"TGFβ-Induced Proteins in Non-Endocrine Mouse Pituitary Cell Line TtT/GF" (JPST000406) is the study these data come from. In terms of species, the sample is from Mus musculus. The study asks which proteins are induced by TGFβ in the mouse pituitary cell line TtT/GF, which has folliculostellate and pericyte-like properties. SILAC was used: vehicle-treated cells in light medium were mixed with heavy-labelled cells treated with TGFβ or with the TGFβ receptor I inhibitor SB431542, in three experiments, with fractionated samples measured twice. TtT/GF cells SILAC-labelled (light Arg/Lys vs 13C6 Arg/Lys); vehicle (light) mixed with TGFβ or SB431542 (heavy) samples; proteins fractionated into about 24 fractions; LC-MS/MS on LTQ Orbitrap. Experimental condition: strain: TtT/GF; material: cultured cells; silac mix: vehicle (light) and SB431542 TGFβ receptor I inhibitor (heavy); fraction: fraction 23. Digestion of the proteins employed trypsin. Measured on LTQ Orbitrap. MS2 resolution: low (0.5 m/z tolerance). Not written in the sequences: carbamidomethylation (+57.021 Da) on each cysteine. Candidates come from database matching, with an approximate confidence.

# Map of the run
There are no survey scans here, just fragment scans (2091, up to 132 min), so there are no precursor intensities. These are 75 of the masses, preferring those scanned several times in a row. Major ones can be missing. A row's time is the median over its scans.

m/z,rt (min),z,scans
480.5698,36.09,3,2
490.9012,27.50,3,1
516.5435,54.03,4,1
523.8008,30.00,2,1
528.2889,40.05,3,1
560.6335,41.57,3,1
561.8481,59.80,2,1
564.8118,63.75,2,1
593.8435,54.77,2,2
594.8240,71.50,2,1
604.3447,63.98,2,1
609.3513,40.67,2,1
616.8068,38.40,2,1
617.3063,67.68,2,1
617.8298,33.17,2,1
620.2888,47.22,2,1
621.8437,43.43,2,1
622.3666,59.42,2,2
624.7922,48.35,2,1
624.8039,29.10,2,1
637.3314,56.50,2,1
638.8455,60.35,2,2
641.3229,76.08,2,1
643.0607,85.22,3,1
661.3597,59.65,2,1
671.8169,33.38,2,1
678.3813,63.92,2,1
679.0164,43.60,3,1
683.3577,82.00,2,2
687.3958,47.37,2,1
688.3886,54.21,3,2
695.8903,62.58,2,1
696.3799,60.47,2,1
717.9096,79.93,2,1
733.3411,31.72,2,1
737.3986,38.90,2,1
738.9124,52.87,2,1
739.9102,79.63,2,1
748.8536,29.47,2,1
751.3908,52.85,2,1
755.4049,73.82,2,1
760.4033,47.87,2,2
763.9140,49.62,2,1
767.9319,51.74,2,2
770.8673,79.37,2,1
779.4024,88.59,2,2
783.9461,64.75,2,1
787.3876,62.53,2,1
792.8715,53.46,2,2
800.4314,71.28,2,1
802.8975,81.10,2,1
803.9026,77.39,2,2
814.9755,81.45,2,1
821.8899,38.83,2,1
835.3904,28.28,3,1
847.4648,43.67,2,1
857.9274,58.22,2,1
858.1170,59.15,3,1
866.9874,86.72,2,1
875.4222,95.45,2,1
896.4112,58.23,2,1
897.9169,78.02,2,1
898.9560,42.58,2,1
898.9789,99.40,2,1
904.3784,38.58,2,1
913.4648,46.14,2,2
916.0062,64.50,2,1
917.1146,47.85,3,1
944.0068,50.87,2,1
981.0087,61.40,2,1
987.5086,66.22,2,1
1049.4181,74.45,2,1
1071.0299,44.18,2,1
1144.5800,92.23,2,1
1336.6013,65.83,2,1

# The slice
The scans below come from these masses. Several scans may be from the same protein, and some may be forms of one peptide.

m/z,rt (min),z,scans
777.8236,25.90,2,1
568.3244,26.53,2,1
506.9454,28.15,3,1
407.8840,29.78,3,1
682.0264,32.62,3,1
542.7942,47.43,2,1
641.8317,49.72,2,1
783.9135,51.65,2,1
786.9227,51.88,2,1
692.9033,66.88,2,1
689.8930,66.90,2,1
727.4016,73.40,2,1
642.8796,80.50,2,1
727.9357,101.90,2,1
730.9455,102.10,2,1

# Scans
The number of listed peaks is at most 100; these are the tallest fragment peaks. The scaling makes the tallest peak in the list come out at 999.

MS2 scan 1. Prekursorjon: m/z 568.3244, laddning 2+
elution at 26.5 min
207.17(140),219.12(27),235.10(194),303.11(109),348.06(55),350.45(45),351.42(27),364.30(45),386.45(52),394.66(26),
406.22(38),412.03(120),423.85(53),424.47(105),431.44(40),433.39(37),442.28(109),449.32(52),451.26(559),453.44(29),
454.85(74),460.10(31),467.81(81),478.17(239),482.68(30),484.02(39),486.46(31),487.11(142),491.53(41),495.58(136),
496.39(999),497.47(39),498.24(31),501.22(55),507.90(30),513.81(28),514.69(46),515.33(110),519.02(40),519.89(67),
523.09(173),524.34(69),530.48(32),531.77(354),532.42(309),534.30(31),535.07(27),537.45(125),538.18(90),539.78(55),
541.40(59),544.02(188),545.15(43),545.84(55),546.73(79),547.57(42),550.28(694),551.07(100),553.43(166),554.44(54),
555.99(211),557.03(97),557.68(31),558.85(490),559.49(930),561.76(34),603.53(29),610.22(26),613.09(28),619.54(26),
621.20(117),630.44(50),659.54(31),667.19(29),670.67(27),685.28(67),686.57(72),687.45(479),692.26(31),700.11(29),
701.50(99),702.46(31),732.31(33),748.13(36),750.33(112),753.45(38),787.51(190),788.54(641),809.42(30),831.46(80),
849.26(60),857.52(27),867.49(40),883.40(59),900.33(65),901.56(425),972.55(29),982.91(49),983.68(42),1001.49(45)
Assigned peaks: a2 207.17, b2 235.10, y8-H2O++ 442.28, b4 449.32, y8++ 451.26, y9++ 487.11, y4 515.33, prec-H2O++ 559.49, b6 621.20, y5 630.44, y6 687.45, b7-H2O 732.31, b7 750.33, y7 788.54, b8-H2O 831.46, y8 901.56, y9 972.55
ID: YALTGDEVK(+6)K(+6) (prob. 0.99)
Protein: Small ribosomal subunit protein eS4 (Rps4x, P62702)

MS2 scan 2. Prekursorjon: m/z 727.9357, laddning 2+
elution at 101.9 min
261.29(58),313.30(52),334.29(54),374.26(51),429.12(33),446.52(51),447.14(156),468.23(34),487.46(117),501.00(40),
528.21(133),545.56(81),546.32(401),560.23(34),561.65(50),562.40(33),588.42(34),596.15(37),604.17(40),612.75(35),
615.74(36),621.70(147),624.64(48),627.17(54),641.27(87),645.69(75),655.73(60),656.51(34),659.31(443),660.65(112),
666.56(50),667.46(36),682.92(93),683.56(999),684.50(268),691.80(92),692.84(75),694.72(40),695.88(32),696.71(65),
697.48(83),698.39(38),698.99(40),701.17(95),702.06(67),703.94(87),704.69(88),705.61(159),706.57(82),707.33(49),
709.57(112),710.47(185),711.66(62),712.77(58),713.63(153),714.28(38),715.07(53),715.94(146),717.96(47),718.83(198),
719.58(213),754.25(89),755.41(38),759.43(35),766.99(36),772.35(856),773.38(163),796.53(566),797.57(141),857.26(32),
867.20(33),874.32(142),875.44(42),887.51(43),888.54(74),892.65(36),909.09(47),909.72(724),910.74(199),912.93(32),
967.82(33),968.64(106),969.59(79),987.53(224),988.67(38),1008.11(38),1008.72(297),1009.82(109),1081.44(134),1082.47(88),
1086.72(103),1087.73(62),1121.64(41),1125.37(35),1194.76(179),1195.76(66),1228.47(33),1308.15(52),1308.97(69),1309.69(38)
Assigned peaks: y2 261.29, b3 334.29, y3 374.26, b4-H2O 429.12, b4 447.14, y4 487.46, b5-H2O 528.21, b5 546.32, b6-H2O 641.27, b6 659.31, y6 683.56, y6 isotope 684.50, prec-H2O++ 718.83, b7 772.35, b7 isotope 773.38, y7 796.53, y7 isotope 797.57, y8-NH3 892.65, y8 909.72, y8 isotope 910.74, b9 968.64, b9 isotope 969.59, y9 1008.72, y9 isotope 1009.82, b11 1194.76, b11 isotope 1195.76, b12 1308.97
ID: DSMLVLLPVLLNK (prob. 0.99)
Protein: Syntaxin-binding protein 3 (Stxbp3, Q60770)

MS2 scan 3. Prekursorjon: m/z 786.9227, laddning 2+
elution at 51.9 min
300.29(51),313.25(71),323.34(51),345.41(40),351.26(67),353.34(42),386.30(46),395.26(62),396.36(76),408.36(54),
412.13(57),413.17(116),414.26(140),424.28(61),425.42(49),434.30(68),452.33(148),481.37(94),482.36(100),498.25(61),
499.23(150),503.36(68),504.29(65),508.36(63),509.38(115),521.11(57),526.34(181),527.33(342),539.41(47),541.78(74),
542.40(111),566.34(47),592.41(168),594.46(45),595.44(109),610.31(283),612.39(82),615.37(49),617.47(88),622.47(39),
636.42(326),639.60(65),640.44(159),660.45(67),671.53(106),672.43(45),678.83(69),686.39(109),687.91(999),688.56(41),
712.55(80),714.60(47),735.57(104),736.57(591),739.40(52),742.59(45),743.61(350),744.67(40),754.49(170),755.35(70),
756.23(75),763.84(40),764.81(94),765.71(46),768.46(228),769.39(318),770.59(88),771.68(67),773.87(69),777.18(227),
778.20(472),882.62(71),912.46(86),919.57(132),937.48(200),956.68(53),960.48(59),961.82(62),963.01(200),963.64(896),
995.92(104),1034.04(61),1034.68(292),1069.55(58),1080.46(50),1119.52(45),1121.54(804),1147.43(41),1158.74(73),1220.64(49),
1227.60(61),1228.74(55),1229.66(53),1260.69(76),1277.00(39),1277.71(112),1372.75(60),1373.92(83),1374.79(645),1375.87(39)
Assigned peaks: y2 313.25, b4 353.34, y3-H2O 408.36, a5 424.28, b5-H2O 434.30, b5 452.33, y8++ 482.36, b7-H2O 592.41, b7 610.31, y5 636.42, y13++ 687.91, y14++ 736.57, prec-H2O++ 778.20, b10-H2O 919.57, b10 937.48, y8 963.64, y9 or b11 1034.68, y10 1121.54, y11 1220.64, y12 1277.71, y13 1374.79, y13 isotope 1375.87
ID: TPPGVSAPTEPLLCK(+6) (prob. 0.99)
Protein: RNA-binding motif, single-stranded-interacting protein 1 (Rbms1, Q91W59)

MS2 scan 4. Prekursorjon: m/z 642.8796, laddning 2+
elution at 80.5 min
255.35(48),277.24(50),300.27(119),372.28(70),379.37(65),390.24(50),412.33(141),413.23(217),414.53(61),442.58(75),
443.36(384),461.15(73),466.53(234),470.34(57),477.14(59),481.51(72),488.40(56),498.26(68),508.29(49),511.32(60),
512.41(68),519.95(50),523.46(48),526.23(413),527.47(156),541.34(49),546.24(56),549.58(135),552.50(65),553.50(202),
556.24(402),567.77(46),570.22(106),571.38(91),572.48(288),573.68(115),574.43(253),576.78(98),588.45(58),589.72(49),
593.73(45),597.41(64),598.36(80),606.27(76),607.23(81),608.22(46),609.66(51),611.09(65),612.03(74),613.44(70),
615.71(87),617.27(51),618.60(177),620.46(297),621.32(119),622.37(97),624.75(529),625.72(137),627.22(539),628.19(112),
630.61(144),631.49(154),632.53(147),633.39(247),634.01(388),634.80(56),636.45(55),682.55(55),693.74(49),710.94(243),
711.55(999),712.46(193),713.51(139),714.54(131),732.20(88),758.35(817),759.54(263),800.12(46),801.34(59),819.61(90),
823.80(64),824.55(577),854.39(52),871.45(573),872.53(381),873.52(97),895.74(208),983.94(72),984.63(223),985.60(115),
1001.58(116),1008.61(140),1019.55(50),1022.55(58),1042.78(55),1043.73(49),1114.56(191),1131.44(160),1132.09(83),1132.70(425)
Assigned peaks: b2 277.24, b3-H2O 372.28, y3 379.37, b3 390.24, b4-H2O 443.36, y4 466.53, y5 553.50, b5 574.43, prec-H2O++ 634.01, y7 711.55, y7 isotope 712.46, b8 819.61, y8 824.55, y9 895.74, b10-H2O 1001.58, y10 1008.61, b10 1019.55, b11 1132.70
ID: EFLALASSSLLK(+6) (prob. 0.99)
Protein: Nck-associated protein 1 (Nckap1, P28660)

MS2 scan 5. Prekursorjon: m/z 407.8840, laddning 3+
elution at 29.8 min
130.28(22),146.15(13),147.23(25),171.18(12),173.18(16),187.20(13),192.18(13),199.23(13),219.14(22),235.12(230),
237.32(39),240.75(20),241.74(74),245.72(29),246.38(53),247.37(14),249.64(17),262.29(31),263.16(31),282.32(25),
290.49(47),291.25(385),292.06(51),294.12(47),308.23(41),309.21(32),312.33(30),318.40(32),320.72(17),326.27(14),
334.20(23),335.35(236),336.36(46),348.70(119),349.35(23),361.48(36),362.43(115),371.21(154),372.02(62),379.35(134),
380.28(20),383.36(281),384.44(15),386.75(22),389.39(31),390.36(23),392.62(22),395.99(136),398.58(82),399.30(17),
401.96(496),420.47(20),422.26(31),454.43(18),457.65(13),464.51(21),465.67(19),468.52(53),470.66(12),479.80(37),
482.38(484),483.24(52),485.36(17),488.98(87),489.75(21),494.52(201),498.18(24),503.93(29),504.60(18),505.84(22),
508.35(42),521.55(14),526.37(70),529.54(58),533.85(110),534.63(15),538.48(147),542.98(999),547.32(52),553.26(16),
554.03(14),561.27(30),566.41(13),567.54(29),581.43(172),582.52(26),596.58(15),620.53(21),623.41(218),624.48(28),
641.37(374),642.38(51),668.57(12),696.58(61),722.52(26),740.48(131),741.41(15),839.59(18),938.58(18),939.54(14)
Assigned peaks: y1 147.23, b2 235.12, y2 246.38, y5++ 291.25, y6++ 348.70, b4 379.35, b4 isotope 380.28, y3 383.36, y3 isotope 384.44, prec-H2O+++ 401.96, b8++ 420.47, y4 482.38, y4 isotope 483.24, b9++ 488.98, y9++ 494.52, b5-H2O 508.35, b5 526.37, y10-H2O++ 533.85, b10++ 538.48, y10++ 542.98, y5 581.43, y5 isotope 582.52, b6-H2O 623.41, b6-H2O isotope 624.48, b6 641.37, b6 isotope 642.38, y6 696.58, b7 740.48, b7 isotope 741.41
ID: HPGSFDVVHVK (prob. 0.99)
Protein: Small ribosomal subunit protein eS4 (Rps4x, P62702)

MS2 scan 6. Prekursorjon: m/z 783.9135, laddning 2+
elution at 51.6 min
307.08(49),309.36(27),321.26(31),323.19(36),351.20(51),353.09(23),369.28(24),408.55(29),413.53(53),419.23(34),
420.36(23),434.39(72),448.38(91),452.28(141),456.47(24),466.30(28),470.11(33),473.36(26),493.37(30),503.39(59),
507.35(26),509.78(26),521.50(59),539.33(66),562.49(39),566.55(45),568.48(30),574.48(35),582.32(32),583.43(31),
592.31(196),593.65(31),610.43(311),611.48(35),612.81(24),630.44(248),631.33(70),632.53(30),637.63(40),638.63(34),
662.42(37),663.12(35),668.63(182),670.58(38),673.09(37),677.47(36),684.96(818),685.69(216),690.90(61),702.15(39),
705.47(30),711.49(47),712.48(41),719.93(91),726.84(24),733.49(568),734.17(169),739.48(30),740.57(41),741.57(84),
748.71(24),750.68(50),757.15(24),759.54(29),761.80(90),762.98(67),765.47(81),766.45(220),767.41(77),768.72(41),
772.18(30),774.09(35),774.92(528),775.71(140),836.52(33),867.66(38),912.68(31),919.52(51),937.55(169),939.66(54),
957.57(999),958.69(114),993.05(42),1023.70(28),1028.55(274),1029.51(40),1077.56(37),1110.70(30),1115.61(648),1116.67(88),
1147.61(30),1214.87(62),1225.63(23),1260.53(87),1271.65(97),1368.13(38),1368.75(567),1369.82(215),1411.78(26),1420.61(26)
Compared with scan 3, this peptide measures about 6.02 Da lighter. Shared peaks include that scan's b5, b7 and b10. Moved by the same mass: scan 3's y2 to 307.08, y5 to 630.44, y8 to 957.57, y10 to 1115.61, y12 to 1271.65.
Assigned peaks: y2 307.08, b5 452.28, b6 539.33, a7 582.32, b7-H2O 592.31, b7 610.43, b7 isotope 611.48, y5 630.44, y5 isotope 631.33, y13++ 684.96, y14++ 733.49, y6 759.54, prec-H2O++ 774.92, b10-H2O 919.52, b10 937.55, y8 957.57, y8 isotope 958.69, y9 1028.55, y9 isotope 1029.51, y10 1115.61, y10 isotope 1116.67, b12 1147.61, y12 1271.65, y13 1368.75, y13 isotope 1369.82
ID: TPPGVSAPTEPLLCK (prob. 0.99)
Protein: RNA-binding motif, single-stranded-interacting protein 1 (Rbms1, Q91W59)

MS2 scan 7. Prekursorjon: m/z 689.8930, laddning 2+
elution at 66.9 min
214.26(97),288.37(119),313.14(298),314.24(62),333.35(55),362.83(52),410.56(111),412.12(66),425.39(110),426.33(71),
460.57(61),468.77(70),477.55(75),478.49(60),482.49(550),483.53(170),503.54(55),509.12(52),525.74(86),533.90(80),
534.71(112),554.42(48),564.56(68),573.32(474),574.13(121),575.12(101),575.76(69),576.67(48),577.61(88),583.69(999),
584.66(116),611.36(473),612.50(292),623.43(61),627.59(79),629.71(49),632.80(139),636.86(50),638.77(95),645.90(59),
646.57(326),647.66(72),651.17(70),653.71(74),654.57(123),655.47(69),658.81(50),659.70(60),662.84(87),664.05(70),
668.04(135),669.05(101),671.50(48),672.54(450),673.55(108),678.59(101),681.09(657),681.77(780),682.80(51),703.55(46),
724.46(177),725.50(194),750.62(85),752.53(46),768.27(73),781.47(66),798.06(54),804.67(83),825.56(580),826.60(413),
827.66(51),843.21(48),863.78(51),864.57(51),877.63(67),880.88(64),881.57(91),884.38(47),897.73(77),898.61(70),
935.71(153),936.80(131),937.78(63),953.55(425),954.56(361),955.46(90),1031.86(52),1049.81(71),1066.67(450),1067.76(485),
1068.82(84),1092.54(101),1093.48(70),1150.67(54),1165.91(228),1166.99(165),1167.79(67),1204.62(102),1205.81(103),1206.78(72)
Assigned peaks: b2 214.26, y2 288.37, b3 313.14, y6++ 362.83, y3 425.39, b4 426.33, y4 482.49, y4 isotope 483.53, y9++ 533.90, b5 554.42, y10++ 583.69, y5 611.36, b6 655.47, prec-H2O++ 681.09, prec-NH3++ 681.77, y6 724.46, y7 825.56, y8 953.55, y9 1066.67, b11 1204.62
ID: NVVLQTLEGHLR (prob. 0.99)
Protein: Flotillin-2 (Flot2, Q60634)

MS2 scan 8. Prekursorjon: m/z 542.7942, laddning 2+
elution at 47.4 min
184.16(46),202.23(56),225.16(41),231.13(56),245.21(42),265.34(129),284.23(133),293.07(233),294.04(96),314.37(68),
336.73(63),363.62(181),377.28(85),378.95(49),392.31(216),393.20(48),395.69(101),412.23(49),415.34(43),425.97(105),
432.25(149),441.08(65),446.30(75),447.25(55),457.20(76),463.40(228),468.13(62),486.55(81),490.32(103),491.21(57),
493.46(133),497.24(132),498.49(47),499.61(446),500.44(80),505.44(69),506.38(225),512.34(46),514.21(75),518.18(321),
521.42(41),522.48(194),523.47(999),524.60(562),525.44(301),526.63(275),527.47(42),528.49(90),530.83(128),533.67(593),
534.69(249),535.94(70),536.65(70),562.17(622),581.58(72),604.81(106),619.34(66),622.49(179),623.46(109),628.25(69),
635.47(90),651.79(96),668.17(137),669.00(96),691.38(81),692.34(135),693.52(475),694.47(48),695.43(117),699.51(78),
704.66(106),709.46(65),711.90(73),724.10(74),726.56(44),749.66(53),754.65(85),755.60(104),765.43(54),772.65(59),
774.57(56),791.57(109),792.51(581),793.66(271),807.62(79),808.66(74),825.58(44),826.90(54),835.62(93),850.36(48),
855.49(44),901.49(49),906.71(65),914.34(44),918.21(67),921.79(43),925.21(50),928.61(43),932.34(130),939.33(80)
Assigned peaks: a2 265.34, b2 293.07, b3 392.31, b3 isotope 393.20, b4 463.40, y4-NH3 506.38, y4 523.47, prec-H2O++ 533.67, b5 562.17, y5 622.49, y6 693.52, y6 isotope 694.47, b7-H2O 754.65, b7 772.65, y7 792.51, y7 isotope 793.66
ID: YEVAVPLCK(+6) (prob. 0.99)
Protein: Kinesin light chain 2 (Klc2, O88448) (or a close relative)

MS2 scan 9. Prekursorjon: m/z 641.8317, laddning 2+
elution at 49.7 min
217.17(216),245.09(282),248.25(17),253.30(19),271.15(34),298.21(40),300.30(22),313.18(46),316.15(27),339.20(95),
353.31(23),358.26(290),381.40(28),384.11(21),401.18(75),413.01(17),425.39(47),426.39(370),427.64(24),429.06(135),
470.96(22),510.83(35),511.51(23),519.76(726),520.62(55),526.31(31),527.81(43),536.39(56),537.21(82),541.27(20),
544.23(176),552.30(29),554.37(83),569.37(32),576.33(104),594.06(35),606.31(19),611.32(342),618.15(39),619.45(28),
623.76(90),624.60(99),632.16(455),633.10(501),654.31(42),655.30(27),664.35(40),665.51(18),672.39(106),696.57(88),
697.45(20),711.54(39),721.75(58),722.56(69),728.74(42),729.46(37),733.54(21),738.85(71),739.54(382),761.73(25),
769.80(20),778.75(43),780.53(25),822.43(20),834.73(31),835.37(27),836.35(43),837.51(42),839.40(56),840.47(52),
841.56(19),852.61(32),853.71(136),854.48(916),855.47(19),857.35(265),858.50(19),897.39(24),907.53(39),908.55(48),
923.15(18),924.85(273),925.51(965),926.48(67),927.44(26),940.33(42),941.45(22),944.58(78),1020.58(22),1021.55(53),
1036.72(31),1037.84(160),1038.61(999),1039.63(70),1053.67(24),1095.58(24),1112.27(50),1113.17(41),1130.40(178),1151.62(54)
Assigned peaks: a2 217.17, b2 245.09, y2 339.20, b3 358.26, a4 401.18, y3 426.39, b4 429.06, y9++ 519.76, b5-H2O 526.31, y4-H2O 536.39, y4-NH3 537.21, b5 544.23, y4 554.37, y10++ 576.33, y5 611.32, prec-H2O++ 633.10, b6-H2O 654.31, b6 672.39, b7 729.46, y6 739.54, y7-H2O 836.35, b8-H2O 839.40, y7 854.48, y7 isotope 855.47, b8 857.35, b8 isotope 858.50, y8-H2O 907.53, y8 925.51, b9 944.58, y9-H2O 1020.58, y9-NH3 1021.55, y9 1038.61, y9 isotope 1039.63, b10 1130.40, y10 1151.62
ID: MLLADQGQSWK(+6) (prob. 0.99)
Protein: Glutathione S-transferase P 1 (Gstp1, P19157) (or a close relative)

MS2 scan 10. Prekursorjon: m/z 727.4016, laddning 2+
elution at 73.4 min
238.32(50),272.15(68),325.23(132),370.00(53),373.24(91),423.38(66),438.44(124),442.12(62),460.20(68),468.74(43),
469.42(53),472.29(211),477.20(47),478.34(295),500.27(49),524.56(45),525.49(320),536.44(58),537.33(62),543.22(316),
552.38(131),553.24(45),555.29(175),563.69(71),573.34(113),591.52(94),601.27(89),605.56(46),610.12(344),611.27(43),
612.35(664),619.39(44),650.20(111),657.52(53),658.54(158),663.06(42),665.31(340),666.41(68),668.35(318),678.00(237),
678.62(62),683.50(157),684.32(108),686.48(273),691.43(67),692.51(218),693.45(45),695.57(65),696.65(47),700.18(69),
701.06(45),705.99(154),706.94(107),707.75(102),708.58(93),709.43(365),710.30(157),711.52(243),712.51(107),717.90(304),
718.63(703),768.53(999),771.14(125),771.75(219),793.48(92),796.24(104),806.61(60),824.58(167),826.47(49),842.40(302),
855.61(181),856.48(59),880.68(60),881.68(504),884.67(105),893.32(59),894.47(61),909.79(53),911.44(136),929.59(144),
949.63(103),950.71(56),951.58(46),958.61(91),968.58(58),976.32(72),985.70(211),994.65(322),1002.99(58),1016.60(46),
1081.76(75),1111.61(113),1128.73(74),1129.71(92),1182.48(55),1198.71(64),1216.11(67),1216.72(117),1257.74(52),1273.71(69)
Assigned peaks: y2 238.32, y3 325.23, y4 438.44, b5 460.20, y5 525.49, b6-H2O 555.29, b6 573.34, y6 612.35, b7 686.48, y7 711.52, y7 isotope 712.51, prec-H2O++ 718.63, y8 768.53, b9-H2O 824.58, b9 842.40, y9 881.68, b10-H2O 911.44, b10 929.59, y10 994.65, b11 1016.60, b12-H2O 1111.61, b12 1129.71, b13-H2O 1198.71, b13 1216.72, b14 1273.71
ID: SDGSLLLGVSSLSGR(+6) (prob. 0.99)
Protein: Methylosome protein WDR77 (Wdr77, Q99J09)

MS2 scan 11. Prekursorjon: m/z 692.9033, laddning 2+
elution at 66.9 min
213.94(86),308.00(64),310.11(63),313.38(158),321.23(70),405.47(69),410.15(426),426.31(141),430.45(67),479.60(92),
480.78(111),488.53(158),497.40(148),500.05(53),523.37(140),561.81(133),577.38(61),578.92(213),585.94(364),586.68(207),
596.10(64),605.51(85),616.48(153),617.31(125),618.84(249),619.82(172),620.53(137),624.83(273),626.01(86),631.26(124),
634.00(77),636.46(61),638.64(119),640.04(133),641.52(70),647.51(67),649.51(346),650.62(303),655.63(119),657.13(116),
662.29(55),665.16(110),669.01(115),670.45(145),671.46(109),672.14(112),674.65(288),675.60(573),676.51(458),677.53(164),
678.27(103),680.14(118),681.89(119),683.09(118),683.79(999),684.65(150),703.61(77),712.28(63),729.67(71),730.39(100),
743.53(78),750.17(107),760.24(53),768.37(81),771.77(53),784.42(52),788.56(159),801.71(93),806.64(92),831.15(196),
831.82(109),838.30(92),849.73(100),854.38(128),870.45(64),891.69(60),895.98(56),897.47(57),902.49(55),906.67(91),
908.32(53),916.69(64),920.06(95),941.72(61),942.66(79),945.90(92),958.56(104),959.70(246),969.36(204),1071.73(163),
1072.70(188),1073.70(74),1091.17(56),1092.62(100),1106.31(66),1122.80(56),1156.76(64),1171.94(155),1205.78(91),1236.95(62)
Relative to scan 7, this peptide measures about 6.02 Da heavier. The peaks in common include scan 7's b3, b4 and b6. Shifted by that mass: that scan's y4 to 488.53, y6 to 730.39, y7 to 831.82, y8 to 959.70, y9 to 1072.70.
Assigned peaks: b3 313.38, b4 426.31, y4 488.53, y10++ 586.68, b6 655.63, prec-H2O++ 683.79, y6 730.39, y7 831.82, b8 897.47, y8-H2O 941.72, y8-NH3 942.66, y8 959.70, y9 1072.70, y10 1171.94
ID: NVVLQTLEGHLR(+6) (prob. 0.99)
Protein: Flotillin-2 (Flot2, Q60634)

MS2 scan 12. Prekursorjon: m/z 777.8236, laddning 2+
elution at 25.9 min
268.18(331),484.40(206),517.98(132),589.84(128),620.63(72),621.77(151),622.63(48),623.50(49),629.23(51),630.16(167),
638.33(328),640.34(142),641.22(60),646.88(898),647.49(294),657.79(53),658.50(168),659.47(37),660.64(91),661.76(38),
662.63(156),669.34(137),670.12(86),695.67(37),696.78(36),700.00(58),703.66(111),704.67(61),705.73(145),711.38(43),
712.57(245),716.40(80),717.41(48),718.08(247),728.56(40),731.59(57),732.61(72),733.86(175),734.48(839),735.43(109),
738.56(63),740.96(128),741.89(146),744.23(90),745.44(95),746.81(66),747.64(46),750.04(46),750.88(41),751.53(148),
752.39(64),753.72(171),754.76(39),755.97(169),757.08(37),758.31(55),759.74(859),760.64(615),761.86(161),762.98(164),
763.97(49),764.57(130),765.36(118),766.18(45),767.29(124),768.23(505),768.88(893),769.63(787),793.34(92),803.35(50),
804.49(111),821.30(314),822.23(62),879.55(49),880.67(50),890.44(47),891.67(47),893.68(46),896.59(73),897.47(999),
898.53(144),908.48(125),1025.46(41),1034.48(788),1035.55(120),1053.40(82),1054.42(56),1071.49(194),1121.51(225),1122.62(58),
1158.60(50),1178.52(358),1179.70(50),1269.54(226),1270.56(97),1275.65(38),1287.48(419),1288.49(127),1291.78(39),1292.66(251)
Assigned peaks: y2 268.18, y4 484.40, y8++ 517.98, y10++ 589.84, y5-H2O 629.23, b6-H2O 640.34, y11++ 646.88, y5 647.49, y12++ 712.57, y6-H2O 716.40, y6 734.48, y6 isotope 735.43, prec-H2O++ 768.88, b7-H2O 803.35, b7 821.30, b7 isotope 822.23, y7-H2O 879.55, b8-H2O 890.44, y7 897.47, y7 isotope 898.53, b8 908.48, y8 1034.48, y8 isotope 1035.55, b9-H2O 1053.40, b9 1071.49, y9 1121.51, y9 isotope 1122.62, b10 1158.60, y10 1178.52, y10 isotope 1179.70, b11-H2O 1269.54, b11-H2O isotope 1270.56, y11-NH3 1275.65, b11 1287.48, b11 isotope 1288.49, y11 1292.66
ID: MMNGSHYSYSESR(+6) (prob. 0.99)
Protein: Parkinson disease protein 7 homolog (Park7, Q99LX0)

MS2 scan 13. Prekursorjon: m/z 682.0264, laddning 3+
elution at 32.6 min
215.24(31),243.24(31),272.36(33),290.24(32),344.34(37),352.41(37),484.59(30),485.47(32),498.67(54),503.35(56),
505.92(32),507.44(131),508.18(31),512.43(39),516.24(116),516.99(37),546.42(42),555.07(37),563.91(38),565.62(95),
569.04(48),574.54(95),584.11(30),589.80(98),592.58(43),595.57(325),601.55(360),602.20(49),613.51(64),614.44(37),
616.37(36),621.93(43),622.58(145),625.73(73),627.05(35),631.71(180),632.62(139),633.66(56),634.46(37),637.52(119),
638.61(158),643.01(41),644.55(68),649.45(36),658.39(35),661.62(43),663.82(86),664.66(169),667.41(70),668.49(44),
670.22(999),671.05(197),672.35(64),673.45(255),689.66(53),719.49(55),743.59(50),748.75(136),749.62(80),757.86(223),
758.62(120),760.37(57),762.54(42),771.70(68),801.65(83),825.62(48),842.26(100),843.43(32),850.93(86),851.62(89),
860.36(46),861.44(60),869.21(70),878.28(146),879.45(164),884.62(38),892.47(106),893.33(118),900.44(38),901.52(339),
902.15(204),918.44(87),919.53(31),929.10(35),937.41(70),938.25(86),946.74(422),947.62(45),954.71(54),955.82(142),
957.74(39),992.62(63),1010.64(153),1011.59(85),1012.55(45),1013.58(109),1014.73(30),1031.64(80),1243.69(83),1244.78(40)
Assigned peaks: a2 215.24, b2 243.24, y2 290.24, y4 503.35, b8++ or y9-H2O++ 507.44, y9++ 516.24, b9++ 563.91, y15-H2O+++ 595.57, y15+++ 601.55, y11++ 622.58, b16+++ 631.71, b11++ 643.01, b5 667.41, y13++ 757.86, y6 760.37, y14++ 850.93, y7 861.44, b15++ 878.28, y15-H2O++ 892.47, y15++ 901.52, y8 918.44, y8 isotope 919.53, b16++ 946.74, b8 1013.58, b8 isotope 1014.73, y9 1031.64, y11 1243.69, y11 isotope 1244.78
ID: IETWHK(+6)PDLGTQENVHK(+6) (prob. 0.99)
Protein: Phosphatidylinositol transfer protein alpha isoform (Pitpna, P53810)

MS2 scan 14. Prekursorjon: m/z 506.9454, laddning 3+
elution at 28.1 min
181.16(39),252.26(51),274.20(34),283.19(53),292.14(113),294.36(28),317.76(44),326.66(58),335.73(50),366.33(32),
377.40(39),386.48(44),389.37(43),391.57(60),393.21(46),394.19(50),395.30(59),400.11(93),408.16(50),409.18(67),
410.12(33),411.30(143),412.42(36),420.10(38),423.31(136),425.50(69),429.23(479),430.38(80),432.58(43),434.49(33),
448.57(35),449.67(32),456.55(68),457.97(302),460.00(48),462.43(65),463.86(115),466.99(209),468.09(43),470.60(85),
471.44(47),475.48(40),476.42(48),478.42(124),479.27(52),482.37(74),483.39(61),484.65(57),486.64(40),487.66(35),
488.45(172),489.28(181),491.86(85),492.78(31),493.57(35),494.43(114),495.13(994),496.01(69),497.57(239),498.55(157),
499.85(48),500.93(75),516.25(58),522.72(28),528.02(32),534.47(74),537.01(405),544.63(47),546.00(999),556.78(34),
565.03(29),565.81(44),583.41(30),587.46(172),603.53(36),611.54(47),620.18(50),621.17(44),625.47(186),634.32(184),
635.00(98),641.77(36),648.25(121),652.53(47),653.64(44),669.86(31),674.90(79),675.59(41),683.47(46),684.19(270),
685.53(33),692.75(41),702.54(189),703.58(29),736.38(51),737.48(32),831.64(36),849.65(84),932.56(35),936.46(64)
Assigned peaks: y2 252.26, b2 292.14, y3 389.37, b3-H2O 411.30, b3-H2O isotope 412.42, b11+++ 423.31, b3 429.23, b3 isotope 430.38, b8-H2O++ 457.97, b8++ 466.99, y4 488.45, y9++ 497.57, y10-H2O++ 537.01, y10++ 546.00, b5 583.41, y5 587.46, b11-H2O++ 625.47, b11++ 634.32, b12++ 684.19, y6 702.54, y6 isotope 703.58, y7 849.65, b8 932.56
ID: ER(+6)HPGSFDVVHVK(+6) (prob. 0.99)
Protein: Small ribosomal subunit protein eS4 (Rps4x, P62702)

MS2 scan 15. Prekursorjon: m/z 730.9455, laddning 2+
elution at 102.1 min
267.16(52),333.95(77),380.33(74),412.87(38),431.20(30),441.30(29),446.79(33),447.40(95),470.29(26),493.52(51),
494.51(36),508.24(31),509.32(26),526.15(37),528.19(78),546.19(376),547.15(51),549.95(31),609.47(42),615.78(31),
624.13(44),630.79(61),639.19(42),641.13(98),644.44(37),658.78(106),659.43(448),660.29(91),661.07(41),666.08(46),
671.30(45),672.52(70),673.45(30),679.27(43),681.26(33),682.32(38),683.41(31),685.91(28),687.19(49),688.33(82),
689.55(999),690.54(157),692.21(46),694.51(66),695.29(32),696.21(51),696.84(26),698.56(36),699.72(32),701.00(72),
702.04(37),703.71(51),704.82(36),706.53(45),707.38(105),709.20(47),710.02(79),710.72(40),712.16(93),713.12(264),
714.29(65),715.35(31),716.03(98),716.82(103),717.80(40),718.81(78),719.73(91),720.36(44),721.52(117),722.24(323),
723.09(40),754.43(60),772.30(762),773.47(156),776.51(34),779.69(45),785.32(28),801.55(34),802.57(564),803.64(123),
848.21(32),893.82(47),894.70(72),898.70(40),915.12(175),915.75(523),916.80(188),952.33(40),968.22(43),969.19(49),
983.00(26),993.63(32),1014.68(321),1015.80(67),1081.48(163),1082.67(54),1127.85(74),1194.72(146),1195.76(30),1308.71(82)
Compared with scan 2, this peptide measures about 6.02 Da heavier. Shared peaks include that scan's b4, b5, b6, b7, b11 and b12. Moved by the same mass: scan 2's y2 to 267.16, y3 to 380.33, y4 to 493.52, y6 to 689.55, y7 to 802.57.
Assigned peaks: y2 267.16, y3 380.33, b4 447.40, y4 493.52, b5-H2O 528.19, b5 546.19, b5 isotope 547.15, b6 659.43, b6 isotope 660.29, y6-NH3 672.52, y6 689.55, y6 isotope 690.54, prec-H2O++ 722.24, b7-H2O 754.43, b7 772.30, b7 isotope 773.47, y7 802.57, y7 isotope 803.64, y8-NH3 898.70, y8 915.75, y8 isotope 916.80, y9 1014.68, y9 isotope 1015.80, b10 1081.48, b10 isotope 1082.67, y10 1127.85, b11 1194.72, b11 isotope 1195.76, b12 1308.71
ID: DSMLVLLPVLLNK(+6) (prob. 0.99)
Protein: Syntaxin-binding protein 3 (Stxbp3, Q60770)

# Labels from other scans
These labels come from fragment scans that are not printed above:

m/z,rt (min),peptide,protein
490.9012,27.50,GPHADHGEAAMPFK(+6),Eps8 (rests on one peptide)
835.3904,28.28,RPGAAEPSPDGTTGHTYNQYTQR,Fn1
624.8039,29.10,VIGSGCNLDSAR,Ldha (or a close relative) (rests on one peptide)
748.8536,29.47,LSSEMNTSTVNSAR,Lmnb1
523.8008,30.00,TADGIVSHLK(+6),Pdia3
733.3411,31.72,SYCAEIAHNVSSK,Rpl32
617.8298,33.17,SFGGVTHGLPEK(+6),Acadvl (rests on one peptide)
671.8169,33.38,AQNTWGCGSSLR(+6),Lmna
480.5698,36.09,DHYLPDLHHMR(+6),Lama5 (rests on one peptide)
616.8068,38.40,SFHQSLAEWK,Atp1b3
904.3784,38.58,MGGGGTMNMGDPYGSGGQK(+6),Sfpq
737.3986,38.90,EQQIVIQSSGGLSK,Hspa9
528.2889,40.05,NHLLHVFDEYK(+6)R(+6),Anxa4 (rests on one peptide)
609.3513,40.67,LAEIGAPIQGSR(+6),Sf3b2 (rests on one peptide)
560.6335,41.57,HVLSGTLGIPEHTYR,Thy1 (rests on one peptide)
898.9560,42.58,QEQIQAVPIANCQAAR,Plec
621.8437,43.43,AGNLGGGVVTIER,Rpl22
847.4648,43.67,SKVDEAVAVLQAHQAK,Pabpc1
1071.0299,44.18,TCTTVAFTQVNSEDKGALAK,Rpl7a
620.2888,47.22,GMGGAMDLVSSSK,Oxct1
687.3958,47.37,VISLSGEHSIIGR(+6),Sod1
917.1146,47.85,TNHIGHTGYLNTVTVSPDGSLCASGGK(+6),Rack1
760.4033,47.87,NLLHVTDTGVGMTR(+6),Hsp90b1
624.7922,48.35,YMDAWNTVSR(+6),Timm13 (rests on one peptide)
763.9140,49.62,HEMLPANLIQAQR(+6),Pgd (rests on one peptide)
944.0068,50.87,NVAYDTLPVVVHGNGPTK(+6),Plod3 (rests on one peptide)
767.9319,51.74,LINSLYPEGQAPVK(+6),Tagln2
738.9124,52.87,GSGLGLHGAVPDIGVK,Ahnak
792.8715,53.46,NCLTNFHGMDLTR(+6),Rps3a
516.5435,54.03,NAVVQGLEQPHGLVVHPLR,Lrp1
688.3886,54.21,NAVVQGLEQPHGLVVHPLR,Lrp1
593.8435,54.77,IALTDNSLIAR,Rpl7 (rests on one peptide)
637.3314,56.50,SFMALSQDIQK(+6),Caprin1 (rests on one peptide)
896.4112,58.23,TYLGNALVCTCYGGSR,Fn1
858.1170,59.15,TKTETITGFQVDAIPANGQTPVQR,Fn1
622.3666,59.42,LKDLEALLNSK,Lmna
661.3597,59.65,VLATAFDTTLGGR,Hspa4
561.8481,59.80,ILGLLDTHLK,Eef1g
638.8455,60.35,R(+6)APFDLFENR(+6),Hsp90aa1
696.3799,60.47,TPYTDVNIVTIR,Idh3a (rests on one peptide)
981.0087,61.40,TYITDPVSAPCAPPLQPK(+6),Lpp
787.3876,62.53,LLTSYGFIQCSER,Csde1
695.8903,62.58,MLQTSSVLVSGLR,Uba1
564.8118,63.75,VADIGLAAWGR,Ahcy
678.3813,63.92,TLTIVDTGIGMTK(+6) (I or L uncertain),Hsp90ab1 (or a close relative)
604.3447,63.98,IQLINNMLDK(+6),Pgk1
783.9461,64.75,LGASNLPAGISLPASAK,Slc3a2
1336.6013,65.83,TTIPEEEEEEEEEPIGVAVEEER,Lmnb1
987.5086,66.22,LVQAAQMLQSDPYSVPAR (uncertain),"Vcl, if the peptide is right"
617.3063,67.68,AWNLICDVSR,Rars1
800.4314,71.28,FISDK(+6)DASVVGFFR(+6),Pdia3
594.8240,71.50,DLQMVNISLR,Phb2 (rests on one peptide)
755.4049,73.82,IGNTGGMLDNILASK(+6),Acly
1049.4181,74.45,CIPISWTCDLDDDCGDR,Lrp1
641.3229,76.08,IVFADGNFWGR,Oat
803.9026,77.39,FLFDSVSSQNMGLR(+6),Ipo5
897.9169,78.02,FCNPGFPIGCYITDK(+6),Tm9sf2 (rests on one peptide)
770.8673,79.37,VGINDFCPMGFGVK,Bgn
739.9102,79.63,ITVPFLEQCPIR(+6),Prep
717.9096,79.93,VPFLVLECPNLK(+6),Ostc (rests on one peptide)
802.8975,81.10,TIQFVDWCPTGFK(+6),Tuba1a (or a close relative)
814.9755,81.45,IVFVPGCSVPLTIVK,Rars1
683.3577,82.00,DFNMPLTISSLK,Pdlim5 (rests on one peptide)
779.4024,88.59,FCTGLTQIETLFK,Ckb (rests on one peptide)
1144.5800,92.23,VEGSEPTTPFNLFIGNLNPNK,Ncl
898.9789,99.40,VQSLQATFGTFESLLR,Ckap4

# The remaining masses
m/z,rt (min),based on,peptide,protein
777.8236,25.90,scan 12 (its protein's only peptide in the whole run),MMNGSHYSYSESR(+6),Park7 (rests on one peptide)
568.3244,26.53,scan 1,YALTGDEVK(+6)K(+6),Rps4x
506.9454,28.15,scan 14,ER(+6)HPGSFDVVHVK(+6),Rps4x
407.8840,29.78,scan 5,HPGSFDVVHVK,Rps4x
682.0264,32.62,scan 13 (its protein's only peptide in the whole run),IETWHK(+6)PDLGTQENVHK(+6),Pitpna (rests on one peptide)
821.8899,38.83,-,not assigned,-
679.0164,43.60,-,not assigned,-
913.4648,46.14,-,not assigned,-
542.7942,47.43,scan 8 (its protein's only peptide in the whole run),YEVAVPLCK(+6),Klc2 (or a close relative) (rests on one peptide)
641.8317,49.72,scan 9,MLLADQGQSWK(+6),Gstp1 (or a close relative)
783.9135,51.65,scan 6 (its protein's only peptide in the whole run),TPPGVSAPTEPLLCK,Rbms1 (rests on one peptide)
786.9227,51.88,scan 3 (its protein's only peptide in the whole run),TPPGVSAPTEPLLCK(+6),Rbms1 (rests on one peptide)
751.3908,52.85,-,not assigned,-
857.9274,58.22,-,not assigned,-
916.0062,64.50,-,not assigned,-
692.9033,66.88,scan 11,NVVLQTLEGHLR(+6),Flot2
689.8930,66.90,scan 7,NVVLQTLEGHLR,Flot2
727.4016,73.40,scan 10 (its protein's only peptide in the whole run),SDGSLLLGVSSLSGR(+6),Wdr77 (rests on one peptide)
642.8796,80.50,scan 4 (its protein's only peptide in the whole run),EFLALASSSLLK(+6),Nckap1 (rests on one peptide)
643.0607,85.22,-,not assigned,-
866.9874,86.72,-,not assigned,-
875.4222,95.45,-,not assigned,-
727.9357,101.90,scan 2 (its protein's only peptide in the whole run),DSMLVLLPVLLNK,Stxbp3 (rests on one peptide)
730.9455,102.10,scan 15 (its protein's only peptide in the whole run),DSMLVLLPVLLNK(+6),Stxbp3 (rests on one peptide)

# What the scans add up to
- Scans 1, 5 and 14: 3 peptides of Small ribosomal subunit protein eS4 (Rps4x, P62702). These scans cover residues 54-63 and 199-211 of its 263 residues.